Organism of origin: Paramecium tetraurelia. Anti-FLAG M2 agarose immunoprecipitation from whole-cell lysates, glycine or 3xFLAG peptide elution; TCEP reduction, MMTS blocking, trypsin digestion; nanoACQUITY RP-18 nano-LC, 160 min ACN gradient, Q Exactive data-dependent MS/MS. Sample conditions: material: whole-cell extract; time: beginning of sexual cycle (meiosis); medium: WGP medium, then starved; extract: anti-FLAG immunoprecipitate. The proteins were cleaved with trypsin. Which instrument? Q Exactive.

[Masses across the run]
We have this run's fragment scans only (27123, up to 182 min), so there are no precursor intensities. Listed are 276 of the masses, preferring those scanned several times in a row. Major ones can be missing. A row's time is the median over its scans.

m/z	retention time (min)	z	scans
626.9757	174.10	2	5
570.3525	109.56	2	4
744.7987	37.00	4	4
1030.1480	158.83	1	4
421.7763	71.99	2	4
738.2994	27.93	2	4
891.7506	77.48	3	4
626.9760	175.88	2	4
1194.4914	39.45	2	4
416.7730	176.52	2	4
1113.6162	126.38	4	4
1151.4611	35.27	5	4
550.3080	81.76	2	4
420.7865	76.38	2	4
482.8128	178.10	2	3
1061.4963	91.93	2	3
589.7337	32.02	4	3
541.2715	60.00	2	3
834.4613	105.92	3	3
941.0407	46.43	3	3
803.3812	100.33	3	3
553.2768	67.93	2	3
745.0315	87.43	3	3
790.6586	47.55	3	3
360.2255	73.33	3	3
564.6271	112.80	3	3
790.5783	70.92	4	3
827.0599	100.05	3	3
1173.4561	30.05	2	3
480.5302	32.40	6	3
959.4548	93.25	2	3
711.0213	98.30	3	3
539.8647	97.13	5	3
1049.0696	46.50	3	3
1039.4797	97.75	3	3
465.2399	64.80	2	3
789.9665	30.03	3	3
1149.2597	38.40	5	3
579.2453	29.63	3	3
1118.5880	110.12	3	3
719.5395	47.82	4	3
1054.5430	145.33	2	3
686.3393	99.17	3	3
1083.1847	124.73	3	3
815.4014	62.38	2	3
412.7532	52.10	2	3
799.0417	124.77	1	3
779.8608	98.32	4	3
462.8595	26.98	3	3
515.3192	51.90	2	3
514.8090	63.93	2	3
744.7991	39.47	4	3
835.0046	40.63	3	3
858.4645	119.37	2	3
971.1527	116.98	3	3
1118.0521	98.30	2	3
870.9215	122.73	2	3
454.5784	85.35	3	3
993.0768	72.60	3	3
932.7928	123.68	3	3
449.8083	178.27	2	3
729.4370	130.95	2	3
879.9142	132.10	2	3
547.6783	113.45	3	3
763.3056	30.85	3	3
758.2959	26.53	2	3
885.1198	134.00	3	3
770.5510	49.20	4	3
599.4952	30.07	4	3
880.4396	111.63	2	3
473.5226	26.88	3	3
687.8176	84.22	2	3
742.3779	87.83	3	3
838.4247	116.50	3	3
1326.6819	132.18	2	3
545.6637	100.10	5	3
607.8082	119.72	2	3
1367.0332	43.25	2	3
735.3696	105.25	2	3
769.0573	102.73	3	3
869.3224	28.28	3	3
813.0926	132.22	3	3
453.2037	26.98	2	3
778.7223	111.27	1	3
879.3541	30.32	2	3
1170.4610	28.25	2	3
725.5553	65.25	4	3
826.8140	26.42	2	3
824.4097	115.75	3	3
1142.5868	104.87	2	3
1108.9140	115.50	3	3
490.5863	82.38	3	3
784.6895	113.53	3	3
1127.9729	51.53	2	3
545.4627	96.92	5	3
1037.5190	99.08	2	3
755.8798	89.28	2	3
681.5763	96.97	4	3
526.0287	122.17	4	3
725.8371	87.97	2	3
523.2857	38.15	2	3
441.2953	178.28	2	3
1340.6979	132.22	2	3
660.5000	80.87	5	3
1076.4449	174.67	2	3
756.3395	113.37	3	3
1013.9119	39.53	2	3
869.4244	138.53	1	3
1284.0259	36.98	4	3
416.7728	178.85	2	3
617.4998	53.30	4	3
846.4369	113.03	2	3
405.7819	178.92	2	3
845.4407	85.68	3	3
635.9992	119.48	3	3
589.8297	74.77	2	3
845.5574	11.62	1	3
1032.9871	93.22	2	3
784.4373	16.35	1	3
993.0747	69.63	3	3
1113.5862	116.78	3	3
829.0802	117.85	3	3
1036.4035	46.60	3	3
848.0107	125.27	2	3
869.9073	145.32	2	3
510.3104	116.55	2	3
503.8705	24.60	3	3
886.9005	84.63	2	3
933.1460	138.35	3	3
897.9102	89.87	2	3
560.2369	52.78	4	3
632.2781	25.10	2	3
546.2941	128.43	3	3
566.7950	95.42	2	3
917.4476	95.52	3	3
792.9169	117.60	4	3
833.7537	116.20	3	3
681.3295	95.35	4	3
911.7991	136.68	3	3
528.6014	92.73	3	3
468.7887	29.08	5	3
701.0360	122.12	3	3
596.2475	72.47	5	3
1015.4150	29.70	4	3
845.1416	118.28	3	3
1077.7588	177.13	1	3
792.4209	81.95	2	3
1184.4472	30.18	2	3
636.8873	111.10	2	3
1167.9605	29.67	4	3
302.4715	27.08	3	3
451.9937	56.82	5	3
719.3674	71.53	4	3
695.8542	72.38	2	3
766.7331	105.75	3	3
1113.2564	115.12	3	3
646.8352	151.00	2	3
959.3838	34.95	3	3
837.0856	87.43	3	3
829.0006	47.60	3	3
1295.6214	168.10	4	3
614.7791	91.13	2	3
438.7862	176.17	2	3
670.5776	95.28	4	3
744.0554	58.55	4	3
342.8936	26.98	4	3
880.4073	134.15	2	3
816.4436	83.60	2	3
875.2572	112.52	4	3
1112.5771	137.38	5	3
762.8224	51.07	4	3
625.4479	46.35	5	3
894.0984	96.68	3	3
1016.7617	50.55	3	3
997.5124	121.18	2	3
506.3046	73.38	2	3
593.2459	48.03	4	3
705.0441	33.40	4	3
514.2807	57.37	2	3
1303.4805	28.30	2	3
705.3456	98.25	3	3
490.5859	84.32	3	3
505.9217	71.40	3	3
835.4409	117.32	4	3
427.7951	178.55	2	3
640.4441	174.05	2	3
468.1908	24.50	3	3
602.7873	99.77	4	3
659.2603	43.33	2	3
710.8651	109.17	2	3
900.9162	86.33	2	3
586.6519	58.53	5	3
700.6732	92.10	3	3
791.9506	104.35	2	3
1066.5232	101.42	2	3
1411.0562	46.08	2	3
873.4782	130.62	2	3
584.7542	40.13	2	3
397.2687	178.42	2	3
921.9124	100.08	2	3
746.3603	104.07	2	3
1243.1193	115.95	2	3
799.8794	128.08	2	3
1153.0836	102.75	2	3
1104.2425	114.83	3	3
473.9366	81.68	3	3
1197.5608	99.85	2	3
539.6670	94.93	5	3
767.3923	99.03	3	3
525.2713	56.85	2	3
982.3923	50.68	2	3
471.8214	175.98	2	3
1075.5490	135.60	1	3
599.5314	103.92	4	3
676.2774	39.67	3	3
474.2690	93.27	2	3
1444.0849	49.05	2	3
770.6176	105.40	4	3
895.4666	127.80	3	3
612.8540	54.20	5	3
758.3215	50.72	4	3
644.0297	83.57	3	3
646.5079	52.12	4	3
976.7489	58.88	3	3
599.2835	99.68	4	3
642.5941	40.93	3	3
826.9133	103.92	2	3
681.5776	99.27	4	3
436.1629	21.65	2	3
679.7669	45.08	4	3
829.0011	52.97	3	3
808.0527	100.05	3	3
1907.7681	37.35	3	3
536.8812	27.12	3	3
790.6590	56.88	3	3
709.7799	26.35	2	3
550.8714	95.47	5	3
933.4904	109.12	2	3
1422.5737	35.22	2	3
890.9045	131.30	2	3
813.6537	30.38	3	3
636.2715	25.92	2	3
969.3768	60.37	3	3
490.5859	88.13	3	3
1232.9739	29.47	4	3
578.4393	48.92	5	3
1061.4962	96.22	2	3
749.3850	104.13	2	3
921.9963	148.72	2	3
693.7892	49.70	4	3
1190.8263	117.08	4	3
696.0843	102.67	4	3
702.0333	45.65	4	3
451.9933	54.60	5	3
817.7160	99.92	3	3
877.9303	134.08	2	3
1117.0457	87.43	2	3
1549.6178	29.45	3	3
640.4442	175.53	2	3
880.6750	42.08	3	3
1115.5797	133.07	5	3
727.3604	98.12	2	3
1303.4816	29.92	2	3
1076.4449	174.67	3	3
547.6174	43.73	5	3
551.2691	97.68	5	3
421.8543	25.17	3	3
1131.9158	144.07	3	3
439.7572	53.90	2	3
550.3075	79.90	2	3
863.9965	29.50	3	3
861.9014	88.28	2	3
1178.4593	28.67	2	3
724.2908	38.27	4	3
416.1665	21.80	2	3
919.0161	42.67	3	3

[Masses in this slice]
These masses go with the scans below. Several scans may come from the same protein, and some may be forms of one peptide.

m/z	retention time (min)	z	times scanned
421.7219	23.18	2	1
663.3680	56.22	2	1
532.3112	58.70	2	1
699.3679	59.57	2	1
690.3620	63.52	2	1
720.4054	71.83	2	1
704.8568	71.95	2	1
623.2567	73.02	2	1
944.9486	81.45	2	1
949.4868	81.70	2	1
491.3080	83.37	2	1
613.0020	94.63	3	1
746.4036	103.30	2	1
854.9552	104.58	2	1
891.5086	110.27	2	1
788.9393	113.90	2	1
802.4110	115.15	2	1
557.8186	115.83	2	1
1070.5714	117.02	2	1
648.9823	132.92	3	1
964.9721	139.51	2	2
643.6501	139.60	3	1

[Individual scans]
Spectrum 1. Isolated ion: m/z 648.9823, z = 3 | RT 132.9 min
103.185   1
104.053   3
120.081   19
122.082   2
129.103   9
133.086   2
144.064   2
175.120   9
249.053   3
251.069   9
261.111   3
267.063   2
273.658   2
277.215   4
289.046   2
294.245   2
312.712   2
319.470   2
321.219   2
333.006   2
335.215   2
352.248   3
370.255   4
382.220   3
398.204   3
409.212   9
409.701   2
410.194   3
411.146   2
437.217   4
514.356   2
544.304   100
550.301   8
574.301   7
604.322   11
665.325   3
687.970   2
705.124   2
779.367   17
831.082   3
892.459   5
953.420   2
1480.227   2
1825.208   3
Marked peaks: 175.120 = y(1) +R, 437.217 = y(3) +FD, 550.301 = y(4) +I, 665.325 = y(5) +D, 779.367 = y(6) +N, 892.459 = y(7) +I, 574.301 = b(5), 410.194 = b(7)^2+ +MN, 104.053 = imm M, 120.081 = imm F
Potential peptides:
#1 KAM(+15.99)NIMNSFINDIFDR [0.95]
From: Histone H2B (GSPATT00014029001, A0D7P5)

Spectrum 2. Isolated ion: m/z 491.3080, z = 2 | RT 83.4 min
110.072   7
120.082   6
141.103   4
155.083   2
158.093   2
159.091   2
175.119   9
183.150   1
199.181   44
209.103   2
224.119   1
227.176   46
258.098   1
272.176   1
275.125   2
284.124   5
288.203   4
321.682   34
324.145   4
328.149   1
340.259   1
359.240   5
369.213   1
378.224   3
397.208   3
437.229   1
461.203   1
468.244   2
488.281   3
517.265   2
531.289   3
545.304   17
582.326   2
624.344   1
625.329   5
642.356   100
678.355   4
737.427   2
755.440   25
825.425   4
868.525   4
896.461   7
Marked peaks: 175.119 = y(1) +R, 359.240 = y(3) +LA, 488.281 = y(4) +E, 545.304 = y(5) +G, 642.356 = y(6) +P, 321.682 = y(6)^2+, 755.440 = y(7) +L, 378.224 = y(7)^2+, 868.525 = y(8) +L, 227.176 = b(2) +LL, 340.259 = b(3) +L, 158.093 = y(1)-NH3, 624.344 = y(6)-H2O, 625.329 = y(6)-NH3, 737.427 = y(7)-H2O, 199.181 = a(2), 155.083 = int(PG), 284.124 = int(PGE), 397.208 = int(LPGE), 468.244 = int(PGELA)
Potential peptides:
#1 LLLPGELAR [0.99]
From: Histone H2B (GSPATT00014029001, A0D7P5)
Probable co-eluting peptide: IWHHAFFNELR, 3+, precursor 490.59. Ions: 288.203 = y(2), 437.229 = b(3), 531.289 = y(4), 678.355 = y(5), 825.425 = y(6), 896.461 = y(7)

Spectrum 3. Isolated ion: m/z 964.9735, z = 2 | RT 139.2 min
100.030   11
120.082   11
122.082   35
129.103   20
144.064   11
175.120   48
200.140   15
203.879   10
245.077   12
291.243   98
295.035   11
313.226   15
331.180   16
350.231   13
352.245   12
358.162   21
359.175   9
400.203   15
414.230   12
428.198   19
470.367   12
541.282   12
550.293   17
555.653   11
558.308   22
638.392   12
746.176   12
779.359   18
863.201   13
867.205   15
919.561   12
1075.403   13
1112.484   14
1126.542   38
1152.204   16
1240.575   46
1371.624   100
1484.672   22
Relative to scan 1, the neutral mass is about 15.99 Da lighter. Shared peaks include that scan's y(1), y(4) and y(6). Shifted by that mass: scan 1's b(5) to 558.308.
Marked peaks: 175.120 = y(1) +R, 550.293 = y(4) +IFD, 779.359 = y(6) +ND, 1126.542 = y(9) +SFI, 1240.575 = y(10) +N, 1371.624 = y(11) +M, 200.140 = b(2) +KA, 331.180 = b(3) +M, 558.308 = b(5) +NI, 428.198 = b(4)-NH3, 541.282 = b(5)-NH3, 359.175 = int(MNI), 120.082 = imm F
Potential peptides:
#1 KAMNIMNSFINDIFDR [0.99]
From: Histone H2B (GSPATT00014029001, A0D7P5)

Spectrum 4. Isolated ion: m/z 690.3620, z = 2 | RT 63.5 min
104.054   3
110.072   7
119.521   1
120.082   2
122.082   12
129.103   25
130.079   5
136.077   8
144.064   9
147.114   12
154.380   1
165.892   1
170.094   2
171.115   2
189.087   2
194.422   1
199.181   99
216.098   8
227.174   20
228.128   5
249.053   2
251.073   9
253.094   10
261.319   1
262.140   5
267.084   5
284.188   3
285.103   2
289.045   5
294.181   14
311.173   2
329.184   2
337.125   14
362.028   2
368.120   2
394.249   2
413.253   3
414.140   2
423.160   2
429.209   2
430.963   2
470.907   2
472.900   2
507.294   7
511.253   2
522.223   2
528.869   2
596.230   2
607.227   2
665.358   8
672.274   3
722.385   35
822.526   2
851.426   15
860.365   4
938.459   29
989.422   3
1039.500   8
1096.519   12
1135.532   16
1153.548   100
Marked peaks: 147.114 = y(1) +K, 294.181 = y(2) +F, 507.294 = y(4) +NV, 665.358 = y(6) +GT, 722.385 = y(7) +G, 851.426 = y(8) +E, 938.459 = y(9) +S, 1039.500 = y(10) +T, 1096.519 = y(11) +G, 1153.548 = y(12) +G, 227.174 = b(2) +LI, 129.103 = y(1)-H2O, 511.253 = y(10)-H2O^2+, 1135.532 = y(12)-H2O, 199.181 = a(2), 189.087 = int(TS), 216.098 = int(TN), 329.184 = int(IGGT), 120.082 = imm F
Potential peptides:
#1 LIGGTSEGGTNVFK [0.99]
From: aspartate--tRNA ligase (GSPATT00014863001, A0DA89)

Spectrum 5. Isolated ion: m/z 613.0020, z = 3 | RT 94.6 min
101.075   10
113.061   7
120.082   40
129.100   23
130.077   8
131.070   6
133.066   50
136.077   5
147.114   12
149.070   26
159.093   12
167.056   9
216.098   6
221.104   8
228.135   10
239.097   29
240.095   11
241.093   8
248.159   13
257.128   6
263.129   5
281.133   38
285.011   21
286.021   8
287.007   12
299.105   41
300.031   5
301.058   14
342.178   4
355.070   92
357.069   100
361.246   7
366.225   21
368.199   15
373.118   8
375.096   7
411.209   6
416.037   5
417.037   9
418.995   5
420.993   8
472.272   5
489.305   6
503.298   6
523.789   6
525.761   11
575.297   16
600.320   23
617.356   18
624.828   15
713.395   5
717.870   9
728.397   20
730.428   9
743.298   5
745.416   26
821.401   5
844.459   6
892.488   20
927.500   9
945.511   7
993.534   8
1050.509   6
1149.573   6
Marked peaks: 147.114 = y(1) +K, 248.159 = y(2) +T, 361.246 = y(3) +I, 489.305 = y(4) +Q, 617.356 = y(5) +Q, 745.416 = y(6) +Q, 892.488 = y(7) +F, 993.534 = y(8) +T, 503.298 = b(4), 730.428 = b(6) +NL, 844.459 = b(7) +N, 945.511 = b(8) +T, 472.272 = y(4)-NH3, 728.397 = y(6)-NH3, 130.077 = b(2)-NH3^2+, 600.320 = b(5)-NH3, 713.395 = b(6)-NH3, 927.500 = b(8)-H2O, 342.178 = int(NLN), 120.082 = imm F
Potential peptides:
#1 KFNLNLNTFQQQITK [0.99]
From: GRIP domain-containing protein (GSPATT00038481001, A0CHW2)

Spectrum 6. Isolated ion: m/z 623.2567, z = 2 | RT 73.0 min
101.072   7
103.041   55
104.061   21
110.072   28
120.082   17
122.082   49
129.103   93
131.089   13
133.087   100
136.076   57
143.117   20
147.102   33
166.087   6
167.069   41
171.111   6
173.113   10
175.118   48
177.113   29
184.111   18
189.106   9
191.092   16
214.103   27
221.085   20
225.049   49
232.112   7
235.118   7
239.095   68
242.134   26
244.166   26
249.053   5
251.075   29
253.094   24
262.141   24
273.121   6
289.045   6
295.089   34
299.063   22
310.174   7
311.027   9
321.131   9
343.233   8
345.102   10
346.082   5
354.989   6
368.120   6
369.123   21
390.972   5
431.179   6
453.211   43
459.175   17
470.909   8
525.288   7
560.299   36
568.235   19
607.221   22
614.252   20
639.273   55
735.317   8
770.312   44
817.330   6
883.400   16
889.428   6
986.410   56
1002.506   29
Marked peaks: 175.118 = y(1) +R, 453.211 = y(3) +YD, 568.235 = y(4) +D, 639.273 = y(5) +A, 770.312 = y(6) +M, 883.400 = y(7) +L, 986.410 = y(8) +C, 273.121 = y(2)-NH3, 345.102 = b(3)-H2O, 346.082 = b(3)-NH3, 459.175 = b(4)-NH3, 101.072 = a(1), 232.112 = a(2), 614.252 = parent-H2O^2+, 136.076 = imm Y
Potential peptides:
#1 QMCLMADYDR [0.99]
From: aspartate--tRNA ligase (GSPATT00014863001, A0DA89)

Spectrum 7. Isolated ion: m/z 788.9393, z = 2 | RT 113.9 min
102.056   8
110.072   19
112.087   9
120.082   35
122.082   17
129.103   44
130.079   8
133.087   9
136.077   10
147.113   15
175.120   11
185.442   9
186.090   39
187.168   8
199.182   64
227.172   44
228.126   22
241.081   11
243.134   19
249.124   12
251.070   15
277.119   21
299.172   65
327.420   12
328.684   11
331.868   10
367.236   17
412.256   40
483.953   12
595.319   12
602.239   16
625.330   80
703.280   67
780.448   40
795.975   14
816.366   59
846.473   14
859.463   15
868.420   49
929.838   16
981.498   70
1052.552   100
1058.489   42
Marked peaks: 147.113 = y(1) +K, 625.330 = y(5), 868.420 = y(7) +NE, 981.498 = y(8) +I, 1052.552 = y(9) +A, 227.172 = b(2) +IL, 412.256 = b(4) +AN, 129.103 = y(1)-H2O, 199.182 = a(2), 299.172 = int(LAN), 102.056 = imm E, 120.082 = imm F
Potential peptides:
#1 ILANLAINEPFSFK [0.98]
From: 50S ribosomal protein L20 (GSPATT00016553001, A0DFC3)

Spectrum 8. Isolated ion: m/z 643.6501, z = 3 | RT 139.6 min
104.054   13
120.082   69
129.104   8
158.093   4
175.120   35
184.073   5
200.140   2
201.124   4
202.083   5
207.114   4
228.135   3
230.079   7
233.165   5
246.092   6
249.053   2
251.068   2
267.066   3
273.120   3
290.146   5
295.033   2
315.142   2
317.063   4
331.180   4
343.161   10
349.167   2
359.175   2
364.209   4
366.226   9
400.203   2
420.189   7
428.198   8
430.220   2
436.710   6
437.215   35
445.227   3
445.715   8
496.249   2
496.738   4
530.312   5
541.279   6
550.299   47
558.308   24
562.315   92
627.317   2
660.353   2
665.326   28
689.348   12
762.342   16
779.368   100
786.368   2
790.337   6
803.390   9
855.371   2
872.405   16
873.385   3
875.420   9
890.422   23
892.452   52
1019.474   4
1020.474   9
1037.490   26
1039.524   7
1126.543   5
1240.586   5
The same neutral mass as scan 3, in a different charge state and at about the same time. Recurring here: scan 3's b(2), b(3), b(5), y(1), y(4), y(6) and y(10).
Marked peaks: 175.120 = y(1) +R, 290.146 = y(2) +D, 437.215 = y(3) +F, 550.299 = y(4) +I, 665.326 = y(5) +D, 779.368 = y(6) +N, 892.452 = y(7) +I, 1039.524 = y(8) +F, 1240.586 = y(10) +NS, 200.140 = b(2) +KA, 331.180 = b(3) +M, 445.227 = b(4) +N, 558.308 = b(5) +I, 689.348 = b(6) +M, 803.390 = b(7) +N, 890.422 = b(8) +S, 445.715 = b(8)^2+, 1037.490 = b(9) +F, 158.093 = y(1)-NH3, 273.120 = y(2)-NH3, 420.189 = y(3)-NH3, 762.342 = y(6)-NH3, 875.420 = y(7)-NH3, 428.198 = b(4)-NH3, 541.279 = b(5)-NH3, 786.368 = b(7)-NH3, 872.405 = b(8)-H2O, 436.710 = b(8)-H2O^2+, 1019.474 = b(9)-H2O, 1020.474 = b(9)-NH3, 530.312 = a(5), 184.073 = int(NS-H2O), 202.083 = int(NS), 228.135 = int(NI), 230.079 = int(ND), 246.092 = int(MN), 343.161 = int(IND), 359.175 = int(MNI), 104.054 = imm M, 120.082 = imm F
Potential peptides:
#1 KAMNIMNSFINDIFDR [0.99]
From: Histone H2B (GSPATT00014029001, A0D7P5)

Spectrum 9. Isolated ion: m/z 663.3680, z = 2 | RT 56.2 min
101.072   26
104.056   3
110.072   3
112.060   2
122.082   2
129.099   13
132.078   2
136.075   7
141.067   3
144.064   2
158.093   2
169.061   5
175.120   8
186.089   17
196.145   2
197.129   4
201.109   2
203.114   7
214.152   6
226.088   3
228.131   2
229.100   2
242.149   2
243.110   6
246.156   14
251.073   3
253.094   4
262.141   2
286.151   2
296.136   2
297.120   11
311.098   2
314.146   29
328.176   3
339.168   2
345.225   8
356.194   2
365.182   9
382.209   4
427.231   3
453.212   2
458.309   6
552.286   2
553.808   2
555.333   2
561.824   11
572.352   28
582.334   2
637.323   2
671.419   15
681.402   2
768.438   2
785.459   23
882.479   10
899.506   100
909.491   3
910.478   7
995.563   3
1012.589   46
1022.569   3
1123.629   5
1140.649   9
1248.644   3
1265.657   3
Marked peaks: 175.120 = y(1) +R, 246.156 = y(2) +A, 345.225 = y(3) +V, 458.309 = y(4) +L, 572.352 = y(5) +N, 671.419 = y(6) +V, 785.459 = y(7) +N, 899.506 = y(8) +N, 1012.589 = y(9) +I, 1140.649 = y(10) +Q, 186.089 = b(2) +AN, 314.146 = b(3) +Q, 427.231 = b(4) +I, 768.438 = y(7)-NH3, 882.479 = y(8)-NH3, 995.563 = y(9)-NH3, 1123.629 = y(10)-NH3, 169.061 = b(2)-NH3, 296.136 = b(3)-H2O, 297.120 = b(3)-NH3, 158.093 = a(2), 286.151 = a(3), 242.149 = int(QI), 243.110 = int(NQ), 356.194 = int(NQI), 101.072 = imm Q
Potential peptides:
#1 ANQINNVNLVAR [0.99]
From: Ribosomal eL28/Mak16 domain-containing protein (GSPATT00037378001, A0CCS6)

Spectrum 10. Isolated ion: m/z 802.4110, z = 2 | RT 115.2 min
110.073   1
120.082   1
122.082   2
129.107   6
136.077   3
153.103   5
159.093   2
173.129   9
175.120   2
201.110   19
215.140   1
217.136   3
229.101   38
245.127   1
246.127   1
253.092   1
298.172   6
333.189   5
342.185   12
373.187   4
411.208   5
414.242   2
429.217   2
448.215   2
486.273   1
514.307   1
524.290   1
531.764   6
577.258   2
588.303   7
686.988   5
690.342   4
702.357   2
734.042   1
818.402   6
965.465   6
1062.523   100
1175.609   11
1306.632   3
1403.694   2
Marked peaks: 175.120 = y(1) +R, 333.189 = y(3) +AS, 448.215 = y(4) +D, 577.258 = y(5) +E, 690.342 = y(6) +I, 818.402 = y(7) +Q, 965.465 = y(8) +F, 1062.523 = y(9) +P, 531.764 = y(9)^2+, 1175.609 = y(10) +L, 588.303 = y(10)^2+, 1306.632 = y(11) +M, 1403.694 = y(12) +P, 702.357 = y(12)^2+, 298.172 = b(3) +SLP, 429.217 = b(4) +M, 245.127 = y(2)-NH3, 411.208 = b(4)-H2O, 524.290 = b(5)-H2O, 173.129 = a(2), 229.101 = int(PM), 342.185 = int(LPM), 373.187 = int(PFQ), 486.273 = int(LPFQ), 120.082 = imm F
Potential peptides:
#1 SLPMLPFQIEDASR [0.99]
From: aspartate--tRNA ligase (GSPATT00014863001, A0DA89)

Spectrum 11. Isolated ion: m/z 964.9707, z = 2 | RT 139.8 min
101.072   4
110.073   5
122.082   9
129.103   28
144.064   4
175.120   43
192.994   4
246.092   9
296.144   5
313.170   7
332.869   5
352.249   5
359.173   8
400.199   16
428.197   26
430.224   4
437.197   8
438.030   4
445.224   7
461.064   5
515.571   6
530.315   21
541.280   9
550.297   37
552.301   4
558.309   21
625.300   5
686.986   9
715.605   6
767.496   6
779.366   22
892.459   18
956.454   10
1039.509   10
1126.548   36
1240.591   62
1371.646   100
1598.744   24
The same neutral mass as scan 8, at another charge and at about the same time. Recurring here: that scan's b(4), b(5), y(1), y(4), y(6), y(7), y(8) and y(10).
Marked peaks: 175.120 = y(1) +R, 550.297 = y(4) +IFD, 779.366 = y(6) +ND, 892.459 = y(7) +I, 1039.509 = y(8) +F, 1126.548 = y(9) +S, 1240.591 = y(10) +N, 1371.646 = y(11) +M, 1598.744 = y(13) +NI, 445.224 = b(4), 558.309 = b(5) +I, 313.170 = b(3)-H2O, 428.197 = b(4)-NH3, 541.280 = b(5)-NH3, 437.197 = b(8)-NH3^2+, 530.315 = a(5), 956.454 = parent-NH3^2+, 246.092 = int(MN), 359.173 = int(MNI)
Potential peptides:
#1 KAMNIMNSFINDIFDR [0.99]
From: Histone H2B (GSPATT00014029001, A0D7P5)

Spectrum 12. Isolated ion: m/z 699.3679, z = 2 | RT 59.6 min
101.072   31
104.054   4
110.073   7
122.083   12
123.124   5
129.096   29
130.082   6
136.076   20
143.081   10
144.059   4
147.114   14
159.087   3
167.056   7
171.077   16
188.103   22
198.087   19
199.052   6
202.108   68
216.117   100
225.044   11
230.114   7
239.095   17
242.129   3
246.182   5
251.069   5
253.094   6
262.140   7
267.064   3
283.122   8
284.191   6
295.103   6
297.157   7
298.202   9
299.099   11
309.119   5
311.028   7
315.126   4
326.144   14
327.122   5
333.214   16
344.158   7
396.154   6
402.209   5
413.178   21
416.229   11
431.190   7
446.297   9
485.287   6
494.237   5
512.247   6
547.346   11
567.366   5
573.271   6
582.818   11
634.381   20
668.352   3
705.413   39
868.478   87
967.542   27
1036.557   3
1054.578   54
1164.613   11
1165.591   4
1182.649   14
Marked peaks: 147.114 = y(1) +K, 246.182 = y(2) +V, 333.214 = y(3) +S, 446.297 = y(4) +L, 547.346 = y(5) +T, 634.381 = y(6) +S, 705.413 = y(7) +A, 868.478 = y(8) +Y, 967.542 = y(9) +V, 1054.578 = y(10) +S, 1182.649 = y(11) +Q, 344.158 = b(3) +NTQ, 431.190 = b(4) +S, 1036.557 = y(10)-H2O, 1164.613 = y(11)-H2O, 582.818 = y(11)-H2O^2+, 198.087 = b(2)-H2O, 326.144 = b(3)-H2O, 413.178 = b(4)-H2O, 512.247 = b(5)-H2O, 188.103 = a(2), 230.114 = int(TQ), 101.072 = imm Q, 136.076 = imm Y
Potential peptides:
#1 NTQSVYASTLSVK [0.99]
From: Ribosomal eL28/Mak16 domain-containing protein (GSPATT00037378001, A0CCS6)

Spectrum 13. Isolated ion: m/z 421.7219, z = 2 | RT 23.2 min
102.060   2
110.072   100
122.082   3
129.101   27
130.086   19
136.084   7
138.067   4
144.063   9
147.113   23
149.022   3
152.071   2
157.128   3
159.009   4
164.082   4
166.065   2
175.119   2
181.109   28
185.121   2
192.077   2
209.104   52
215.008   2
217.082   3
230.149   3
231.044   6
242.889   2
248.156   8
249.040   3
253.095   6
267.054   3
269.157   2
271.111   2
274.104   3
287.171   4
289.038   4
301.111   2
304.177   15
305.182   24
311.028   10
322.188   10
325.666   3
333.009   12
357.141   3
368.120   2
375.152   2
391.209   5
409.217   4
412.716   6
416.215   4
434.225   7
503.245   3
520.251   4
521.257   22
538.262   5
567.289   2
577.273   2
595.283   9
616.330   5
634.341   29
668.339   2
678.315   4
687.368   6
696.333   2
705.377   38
Marked peaks: 147.113 = y(1) +K, 305.182 = y(3) +GT, 434.225 = y(4) +E, 521.257 = y(5) +S, 634.341 = y(6) +I, 705.377 = y(7) +A, 209.104 = b(2) +HA, 322.188 = b(3) +I, 409.217 = b(4) +S, 538.262 = b(5) +E, 595.283 = b(6) +G, 696.333 = b(7) +T, 129.101 = y(1)-H2O, 130.086 = y(1)-NH3, 230.149 = y(2)-H2O, 287.171 = y(3)-H2O, 416.215 = y(4)-H2O, 503.245 = y(5)-H2O, 616.330 = y(6)-H2O, 687.368 = y(7)-H2O, 304.177 = b(3)-H2O, 391.209 = b(4)-H2O, 520.251 = b(5)-H2O, 577.273 = b(6)-H2O, 678.315 = b(7)-H2O, 181.109 = a(2), 567.289 = a(6), 668.339 = a(7), 412.716 = parent-H2O^2+, 217.082 = int(SE), 274.104 = int(SEG), 375.152 = int(SEGT), 110.072 = imm H
Potential peptides:
#1 HAISEGTK [0.99]
From: Histone H2B (GSPATT00014029001, A0D7P5)

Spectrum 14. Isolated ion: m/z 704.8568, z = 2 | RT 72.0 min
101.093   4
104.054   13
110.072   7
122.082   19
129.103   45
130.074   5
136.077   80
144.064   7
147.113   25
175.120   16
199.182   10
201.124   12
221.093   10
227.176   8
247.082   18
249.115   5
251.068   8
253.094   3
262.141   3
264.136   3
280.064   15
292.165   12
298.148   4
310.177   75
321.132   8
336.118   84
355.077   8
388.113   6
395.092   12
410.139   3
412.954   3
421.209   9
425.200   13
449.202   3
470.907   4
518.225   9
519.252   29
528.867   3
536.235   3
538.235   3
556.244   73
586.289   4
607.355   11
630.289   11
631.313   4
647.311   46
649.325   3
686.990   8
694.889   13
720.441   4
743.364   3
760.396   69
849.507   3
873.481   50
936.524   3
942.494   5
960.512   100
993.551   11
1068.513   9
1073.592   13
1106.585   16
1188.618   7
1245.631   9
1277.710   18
Marked peaks: 175.120 = y(1) +R, 519.252 = y(4) +SQE, 647.311 = y(5) +Q, 760.396 = y(6) +I, 873.481 = y(7) +L, 960.512 = y(8) +S, 1073.592 = y(9) +L, 1188.618 = y(10) +D, 1245.631 = y(11) +G, 221.093 = b(2) +YG, 336.118 = b(3) +D, 449.202 = b(4) +L, 536.235 = b(5) +S, 649.325 = b(6) +L, 630.289 = y(5)-NH3, 743.364 = y(6)-NH3, 942.494 = y(8)-H2O, 518.225 = b(5)-H2O, 631.313 = b(6)-H2O, 421.209 = a(4), 199.182 = int(LI-CO), 201.124 = int(LS), 227.176 = int(LI), 136.077 = imm Y
Potential peptides:
#1 YGDLSLIQSQER [0.99]
From: aspartate--tRNA ligase (GSPATT00014863001, A0DA89)

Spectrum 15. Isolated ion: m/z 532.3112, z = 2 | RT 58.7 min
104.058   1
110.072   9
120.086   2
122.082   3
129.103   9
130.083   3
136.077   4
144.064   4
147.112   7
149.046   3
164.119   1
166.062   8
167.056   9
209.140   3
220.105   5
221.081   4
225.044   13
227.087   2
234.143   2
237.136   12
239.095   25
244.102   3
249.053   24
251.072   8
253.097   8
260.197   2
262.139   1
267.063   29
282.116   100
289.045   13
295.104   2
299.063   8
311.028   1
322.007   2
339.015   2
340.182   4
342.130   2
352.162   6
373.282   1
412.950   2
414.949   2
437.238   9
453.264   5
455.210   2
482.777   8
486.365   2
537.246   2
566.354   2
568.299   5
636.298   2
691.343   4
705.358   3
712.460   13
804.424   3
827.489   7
Marked peaks: 147.112 = y(1) +K, 260.197 = y(2) +I, 373.282 = y(3) +L, 486.365 = y(4) +L, 712.460 = y(6) +PE, 827.489 = y(7) +D, 482.777 = y(8)^2+ +H, 237.136 = b(2) +VH, 352.162 = b(3) +D, 691.343 = b(6) +PEL, 804.424 = b(7) +L, 129.103 = y(1)-H2O, 209.140 = a(2), 110.072 = imm H
Potential peptides:
#1 VHDPELLIK [0.99]
From: aspartate--tRNA ligase (GSPATT00014863001, A0DA89)

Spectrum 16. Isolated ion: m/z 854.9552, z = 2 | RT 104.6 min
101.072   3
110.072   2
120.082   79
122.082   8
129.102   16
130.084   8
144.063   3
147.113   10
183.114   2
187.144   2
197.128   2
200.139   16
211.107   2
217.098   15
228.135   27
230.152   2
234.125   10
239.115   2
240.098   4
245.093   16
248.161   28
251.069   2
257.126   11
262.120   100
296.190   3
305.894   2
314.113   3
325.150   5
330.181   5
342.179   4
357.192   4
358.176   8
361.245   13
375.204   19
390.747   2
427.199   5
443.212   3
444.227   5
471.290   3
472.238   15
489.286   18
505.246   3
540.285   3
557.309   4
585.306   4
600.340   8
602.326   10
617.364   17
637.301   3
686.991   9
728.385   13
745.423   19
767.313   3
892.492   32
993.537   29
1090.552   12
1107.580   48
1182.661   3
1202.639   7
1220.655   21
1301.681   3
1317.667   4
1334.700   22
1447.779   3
Compared with scan 5, the neutral mass is about 128.09 Da lighter. The peaks in common include scan 5's y(1), y(2), y(3), y(5), y(6), y(7) and y(8). Shifted by that mass: scan 5's b(4) to 375.204 (b(3) here), b(6) to 602.326 (b(5) here).
Marked peaks: 147.113 = y(1) +K, 248.161 = y(2) +T, 361.245 = y(3) +I, 617.364 = y(5) +QQ, 745.423 = y(6) +Q, 892.492 = y(7) +F, 993.537 = y(8) +T, 1107.580 = y(9) +N, 1220.655 = y(10) +L, 1334.700 = y(11) +N, 1447.779 = y(12) +L, 262.120 = b(2) +FN, 375.204 = b(3) +L, 602.326 = b(5) +NL, 129.102 = y(1)-H2O, 130.084 = y(1)-NH3, 230.152 = y(2)-H2O, 471.290 = y(4)-H2O, 600.340 = y(5)-NH3, 1090.552 = y(9)-NH3, 245.093 = b(2)-NH3, 357.192 = b(3)-H2O, 358.176 = b(3)-NH3, 585.306 = b(5)-NH3, 234.125 = a(2), 200.139 = int(NL-CO), 228.135 = int(NL), 257.126 = int(QQ), 342.179 = int(NLN), 101.072 = imm Q, 120.082 = imm F
Potential peptides:
#1 FNLNLNTFQQQITK [0.99]
From: GRIP domain-containing protein (GSPATT00038481001, A0CHW2)

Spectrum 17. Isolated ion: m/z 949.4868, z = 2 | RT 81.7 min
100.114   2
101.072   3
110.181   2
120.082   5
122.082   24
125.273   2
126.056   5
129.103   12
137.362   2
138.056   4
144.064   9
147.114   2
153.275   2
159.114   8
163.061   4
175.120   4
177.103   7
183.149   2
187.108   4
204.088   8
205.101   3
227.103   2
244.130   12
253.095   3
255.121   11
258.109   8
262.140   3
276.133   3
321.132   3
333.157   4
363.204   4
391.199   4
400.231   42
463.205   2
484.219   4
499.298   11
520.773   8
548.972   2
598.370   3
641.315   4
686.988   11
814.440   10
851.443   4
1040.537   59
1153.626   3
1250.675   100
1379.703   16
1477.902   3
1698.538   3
Marked peaks: 175.120 = y(1) +R, 400.231 = y(3) +PQ, 499.298 = y(4) +V, 598.370 = y(5) +V, 814.440 = y(7) +SE, 1040.537 = y(9) +PE, 520.773 = y(9)^2+, 1153.626 = y(10) +L, 1250.675 = y(11) +P, 1379.703 = y(12) +E, 187.108 = b(2) +SV, 244.130 = b(3) +G, 391.199 = b(4) +F, 159.114 = a(2), 363.204 = a(4), 227.103 = int(EP), 258.109 = int(QE), 276.133 = int(FQ), 333.157 = int(GFQ), 641.315 = int(PESEVV), 101.072 = imm Q, 120.082 = imm F
Potential peptides:
#1 SVGFQEPLPESEVVPQR [0.99]
From: DNA/RNA-binding protein Alba-like domain-containing protein (GSPATT00032375001, A0BUC6)

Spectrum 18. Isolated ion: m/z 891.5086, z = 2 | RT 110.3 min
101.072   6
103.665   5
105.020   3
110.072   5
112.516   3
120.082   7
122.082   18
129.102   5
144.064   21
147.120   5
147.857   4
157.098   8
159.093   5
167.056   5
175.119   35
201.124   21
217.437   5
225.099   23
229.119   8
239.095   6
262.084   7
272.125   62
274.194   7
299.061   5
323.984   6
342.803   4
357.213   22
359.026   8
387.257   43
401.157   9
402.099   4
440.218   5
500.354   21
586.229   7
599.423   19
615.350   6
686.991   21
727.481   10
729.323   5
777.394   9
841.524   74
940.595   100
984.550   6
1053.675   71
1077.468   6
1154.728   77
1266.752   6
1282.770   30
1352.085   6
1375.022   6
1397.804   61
Marked peaks: 175.119 = y(1) +R, 500.354 = y(4) +ILV, 599.423 = y(5) +V, 727.481 = y(6) +Q, 841.524 = y(7) +N, 940.595 = y(8) +V, 1053.675 = y(9) +L, 1154.728 = y(10) +T, 1282.770 = y(11) +Q, 1397.804 = y(12) +D, 157.098 = b(2) +VG, 272.125 = b(3) +D, 129.102 = a(2), 201.124 = int(DI-CO), 229.119 = int(DI), 101.072 = imm Q
Potential peptides:
#1 VGDIDQTLVNQVILVR [0.99]
From: aspartate--tRNA ligase (GSPATT00014863001, A0DA89)

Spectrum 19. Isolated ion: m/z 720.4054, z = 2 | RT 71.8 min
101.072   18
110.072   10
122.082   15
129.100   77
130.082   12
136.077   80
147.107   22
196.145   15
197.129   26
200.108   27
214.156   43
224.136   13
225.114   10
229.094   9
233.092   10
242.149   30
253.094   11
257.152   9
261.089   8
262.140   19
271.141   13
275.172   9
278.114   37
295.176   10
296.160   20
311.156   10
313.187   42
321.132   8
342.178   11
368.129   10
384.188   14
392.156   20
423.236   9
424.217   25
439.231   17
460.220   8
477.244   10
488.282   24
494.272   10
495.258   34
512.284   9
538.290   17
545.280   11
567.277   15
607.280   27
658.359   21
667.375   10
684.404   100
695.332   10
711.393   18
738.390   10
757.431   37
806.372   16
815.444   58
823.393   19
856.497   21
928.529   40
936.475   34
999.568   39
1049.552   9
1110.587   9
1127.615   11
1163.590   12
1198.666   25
Marked peaks: 488.282 = y(4), 684.404 = y(6) +PV, 815.444 = y(7) +M, 928.529 = y(8) +I, 999.568 = y(9) +A, 1127.615 = y(10) +Q, 1198.666 = y(11) +A, 242.149 = b(2) +QL, 313.187 = b(3) +A, 512.284 = b(5) +QA, 667.375 = y(6)-NH3, 1110.587 = y(10)-NH3, 224.136 = b(2)-H2O, 295.176 = b(3)-H2O, 296.160 = b(3)-NH3, 423.236 = b(4)-H2O, 424.217 = b(4)-NH3, 494.272 = b(5)-H2O, 495.258 = b(5)-NH3, 738.390 = b(7)-H2O, 1049.552 = b(10)-NH3, 101.072 = a(1), 214.156 = a(2), 711.393 = parent-H2O^2+, 197.129 = int(PV), 271.141 = int(AQA), 342.178 = int(VNQ), 439.231 = int(PVNQ)
Potential peptides:
#1 QLAQAIMPVNQVK [0.99]
From: GRIP domain-containing protein (GSPATT00038481001, A0CHW2)

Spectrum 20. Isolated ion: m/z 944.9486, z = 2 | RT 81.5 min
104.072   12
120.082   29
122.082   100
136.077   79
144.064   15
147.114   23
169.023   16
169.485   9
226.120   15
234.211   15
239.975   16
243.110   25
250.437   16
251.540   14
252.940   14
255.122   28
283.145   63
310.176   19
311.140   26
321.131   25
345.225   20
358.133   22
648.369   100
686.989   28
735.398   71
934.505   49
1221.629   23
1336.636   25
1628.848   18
Marked peaks: 147.114 = y(1) +K, 310.176 = y(2) +Y, 648.369 = y(5) +PQL, 735.398 = y(6) +S, 934.505 = y(8) +AQ, 1221.629 = y(11) +ACL, 1336.636 = y(12) +D, 311.140 = b(2) +YF, 283.145 = a(2), 226.120 = int(PQ), 243.110 = int(NQ), 358.133 = int(NQD), 120.082 = imm F, 136.077 = imm Y
Potential peptides:
#1 YFNQDACLAQSPQLYK [0.99]
From: aspartate--tRNA ligase (GSPATT00014863001, A0DA89)

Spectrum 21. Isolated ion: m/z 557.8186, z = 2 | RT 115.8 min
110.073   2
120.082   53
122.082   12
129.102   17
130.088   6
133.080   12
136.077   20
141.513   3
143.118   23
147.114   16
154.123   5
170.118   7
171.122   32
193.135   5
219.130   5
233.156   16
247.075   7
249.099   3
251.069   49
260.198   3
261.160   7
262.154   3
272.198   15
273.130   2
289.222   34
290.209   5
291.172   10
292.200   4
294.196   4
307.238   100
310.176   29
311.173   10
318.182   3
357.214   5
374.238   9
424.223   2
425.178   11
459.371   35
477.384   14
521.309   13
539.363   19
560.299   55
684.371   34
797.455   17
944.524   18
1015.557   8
Marked peaks: 147.114 = y(1) +K, 260.198 = y(2) +L, 374.238 = y(3) +N, 521.309 = y(4) +F, 261.160 = y(4)^2+, 684.371 = y(5) +Y, 797.455 = y(6) +L, 944.524 = y(7) +F, 1015.557 = y(8) +A, 318.182 = b(3) +VAF, 129.102 = y(1)-H2O, 130.088 = y(1)-NH3, 357.214 = y(3)-NH3, 143.118 = a(2), 424.223 = int(FLY), 120.082 = imm F, 136.077 = imm Y
Potential peptides:
#1 VAFLYFNLK [0.99]
From: aspartate--tRNA ligase (GSPATT00014863001, A0DA89)

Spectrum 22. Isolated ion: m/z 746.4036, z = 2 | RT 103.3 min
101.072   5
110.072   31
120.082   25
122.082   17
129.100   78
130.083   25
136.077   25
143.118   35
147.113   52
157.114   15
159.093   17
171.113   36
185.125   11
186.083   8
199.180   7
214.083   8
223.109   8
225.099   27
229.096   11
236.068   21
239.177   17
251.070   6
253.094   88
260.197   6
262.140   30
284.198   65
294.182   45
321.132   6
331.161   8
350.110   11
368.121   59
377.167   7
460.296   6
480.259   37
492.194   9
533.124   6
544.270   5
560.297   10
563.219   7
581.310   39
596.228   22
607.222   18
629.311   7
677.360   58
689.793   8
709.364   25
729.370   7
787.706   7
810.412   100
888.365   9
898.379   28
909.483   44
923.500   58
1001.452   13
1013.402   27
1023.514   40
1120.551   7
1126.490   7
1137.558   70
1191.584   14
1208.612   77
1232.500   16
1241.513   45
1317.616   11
Marked peaks: 147.113 = y(1) +K, 294.182 = y(2) +F, 480.259 = y(3) +W, 581.310 = y(4) +T, 709.364 = y(5) +Q, 810.412 = y(6) +T, 909.483 = y(7) +V, 1023.514 = y(8) +N, 1137.558 = y(9) +N, 1208.612 = y(10) +A, 171.113 = b(2) +GL, 284.198 = b(3) +I, 1120.551 = y(9)-NH3, 1191.584 = y(10)-NH3, 143.118 = a(2), 229.096 = int(NN), 331.161 = int(TQT), 101.072 = imm Q, 120.082 = imm F, 159.093 = imm W
Potential peptides:
#1 GLIANNVTQTWFK [0.99]
From: 50S ribosomal protein L20 (GSPATT00016553001, A0DFC3)

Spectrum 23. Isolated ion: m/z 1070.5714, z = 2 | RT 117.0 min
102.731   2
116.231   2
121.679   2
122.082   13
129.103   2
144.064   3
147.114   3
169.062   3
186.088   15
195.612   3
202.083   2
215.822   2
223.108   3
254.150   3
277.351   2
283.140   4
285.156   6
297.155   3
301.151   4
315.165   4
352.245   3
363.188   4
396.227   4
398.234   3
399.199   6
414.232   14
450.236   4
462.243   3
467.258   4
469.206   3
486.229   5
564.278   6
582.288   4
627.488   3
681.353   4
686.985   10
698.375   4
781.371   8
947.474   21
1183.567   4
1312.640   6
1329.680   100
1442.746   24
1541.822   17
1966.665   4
Marked peaks: 147.114 = y(1) +K, 363.188 = y(3) +TD, 947.474 = y(9), 1329.680 = y(12) +PWV, 1442.746 = y(13) +L, 1541.822 = y(14) +V, 186.088 = b(2) +GQ, 285.156 = b(3) +V, 399.199 = b(4) +N, 486.229 = b(5) +S, 698.375 = b(7) +IV, 129.103 = y(1)-H2O, 1312.640 = y(12)-NH3, 169.062 = b(2)-NH3, 469.206 = b(5)-NH3, 582.288 = b(6)-NH3, 681.353 = b(7)-NH3, 202.083 = int(NS), 283.140 = int(VNS-H2O), 297.155 = int(NSI-H2O), 301.151 = int(VNS), 315.165 = int(NSI), 414.232 = int(VNSI)
Potential peptides:
#1 GQVNSIVLPWVGNNLSVTDK [0.99]
From: Uncharacterized protein (GSPATT00003049001, A0DYG4)

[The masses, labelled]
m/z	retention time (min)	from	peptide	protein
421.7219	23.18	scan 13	HAISEGTK	Histone H2B (A0D7P5)
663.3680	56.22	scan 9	ANQINNVNLVAR	Ribosomal eL28/Mak16 domain-containing protein (A0CCS6)
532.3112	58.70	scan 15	VHDPELLIK	aspartate--tRNA ligase (A0DA89)
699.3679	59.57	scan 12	NTQSVYASTLSVK	Ribosomal eL28/Mak16 domain-containing protein (A0CCS6)
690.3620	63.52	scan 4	LIGGTSEGGTNVFK	aspartate--tRNA ligase (A0DA89)
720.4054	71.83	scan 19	QLAQAIMPVNQVK	GRIP domain-containing protein (A0CHW2)
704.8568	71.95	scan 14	YGDLSLIQSQER	aspartate--tRNA ligase (A0DA89)
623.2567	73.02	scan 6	QMCLMADYDR	aspartate--tRNA ligase (A0DA89)
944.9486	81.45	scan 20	YFNQDACLAQSPQLYK	aspartate--tRNA ligase (A0DA89)
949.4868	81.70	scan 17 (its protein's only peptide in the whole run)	SVGFQEPLPESEVVPQR	DNA/RNA-binding protein Alba-like domain-containing protein (A0BUC6) (rests on one peptide)
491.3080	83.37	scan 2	LLLPGELAR	Histone H2B (A0D7P5)
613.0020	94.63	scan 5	KFNLNLNTFQQQITK	GRIP domain-containing protein (A0CHW2)
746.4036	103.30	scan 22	GLIANNVTQTWFK	50S ribosomal protein L20 (A0DFC3)
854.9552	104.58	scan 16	FNLNLNTFQQQITK	GRIP domain-containing protein (A0CHW2)
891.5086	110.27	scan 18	VGDIDQTLVNQVILVR	aspartate--tRNA ligase (A0DA89)
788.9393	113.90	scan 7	ILANLAINEPFSFK	50S ribosomal protein L20 (A0DFC3)
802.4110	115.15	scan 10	SLPMLPFQIEDASR	aspartate--tRNA ligase (A0DA89)
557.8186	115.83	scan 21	VAFLYFNLK	aspartate--tRNA ligase (A0DA89)
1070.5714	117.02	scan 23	GQVNSIVLPWVGNNLSVTDK	Uncharacterized protein (A0DYG4)
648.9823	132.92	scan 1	KAM(+15.99)NIMNSFINDIFDR	Histone H2B (A0D7P5)
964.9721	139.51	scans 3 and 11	KAMNIMNSFINDIFDR	Histone H2B (A0D7P5)
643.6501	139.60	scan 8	KAMNIMNSFINDIFDR	Histone H2B (A0D7P5)

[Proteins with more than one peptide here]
- Scans 1, 2, 3, 8, 11 and 13: 3 peptides of Histone H2B (GSPATT00014029001, A0D7P5). These scans cover residues 58-73 and 101-117 of its 125 residues.
- Scans 4, 6, 10, 14, 15, 18, 20 and 21: 8 peptides of aspartate--tRNA ligase (GSPATT00014863001, A0DA89). These scans cover residues 65-76, 84-99, 183-196, 286-299, 302-327, 495-503 and 539-547 of its 564 residues.
- Scans 5, 16 and 19: 3 peptides of GRIP domain-containing protein (GSPATT00038481001, A0CHW2). These scans cover residues 48-62 and 271-283 of its 308 residues.
- Scans 7 and 22: 2 peptides of 50S ribosomal protein L20 (GSPATT00016553001, A0DFC3). These scans cover residues 86-99 and 128-140 of its 168 residues.
- Scans 9 and 12: 2 peptides of Ribosomal eL28/Mak16 domain-containing protein (GSPATT00037378001, A0CCS6). These scans cover residues 58-69 and 83-95 of its 147 residues.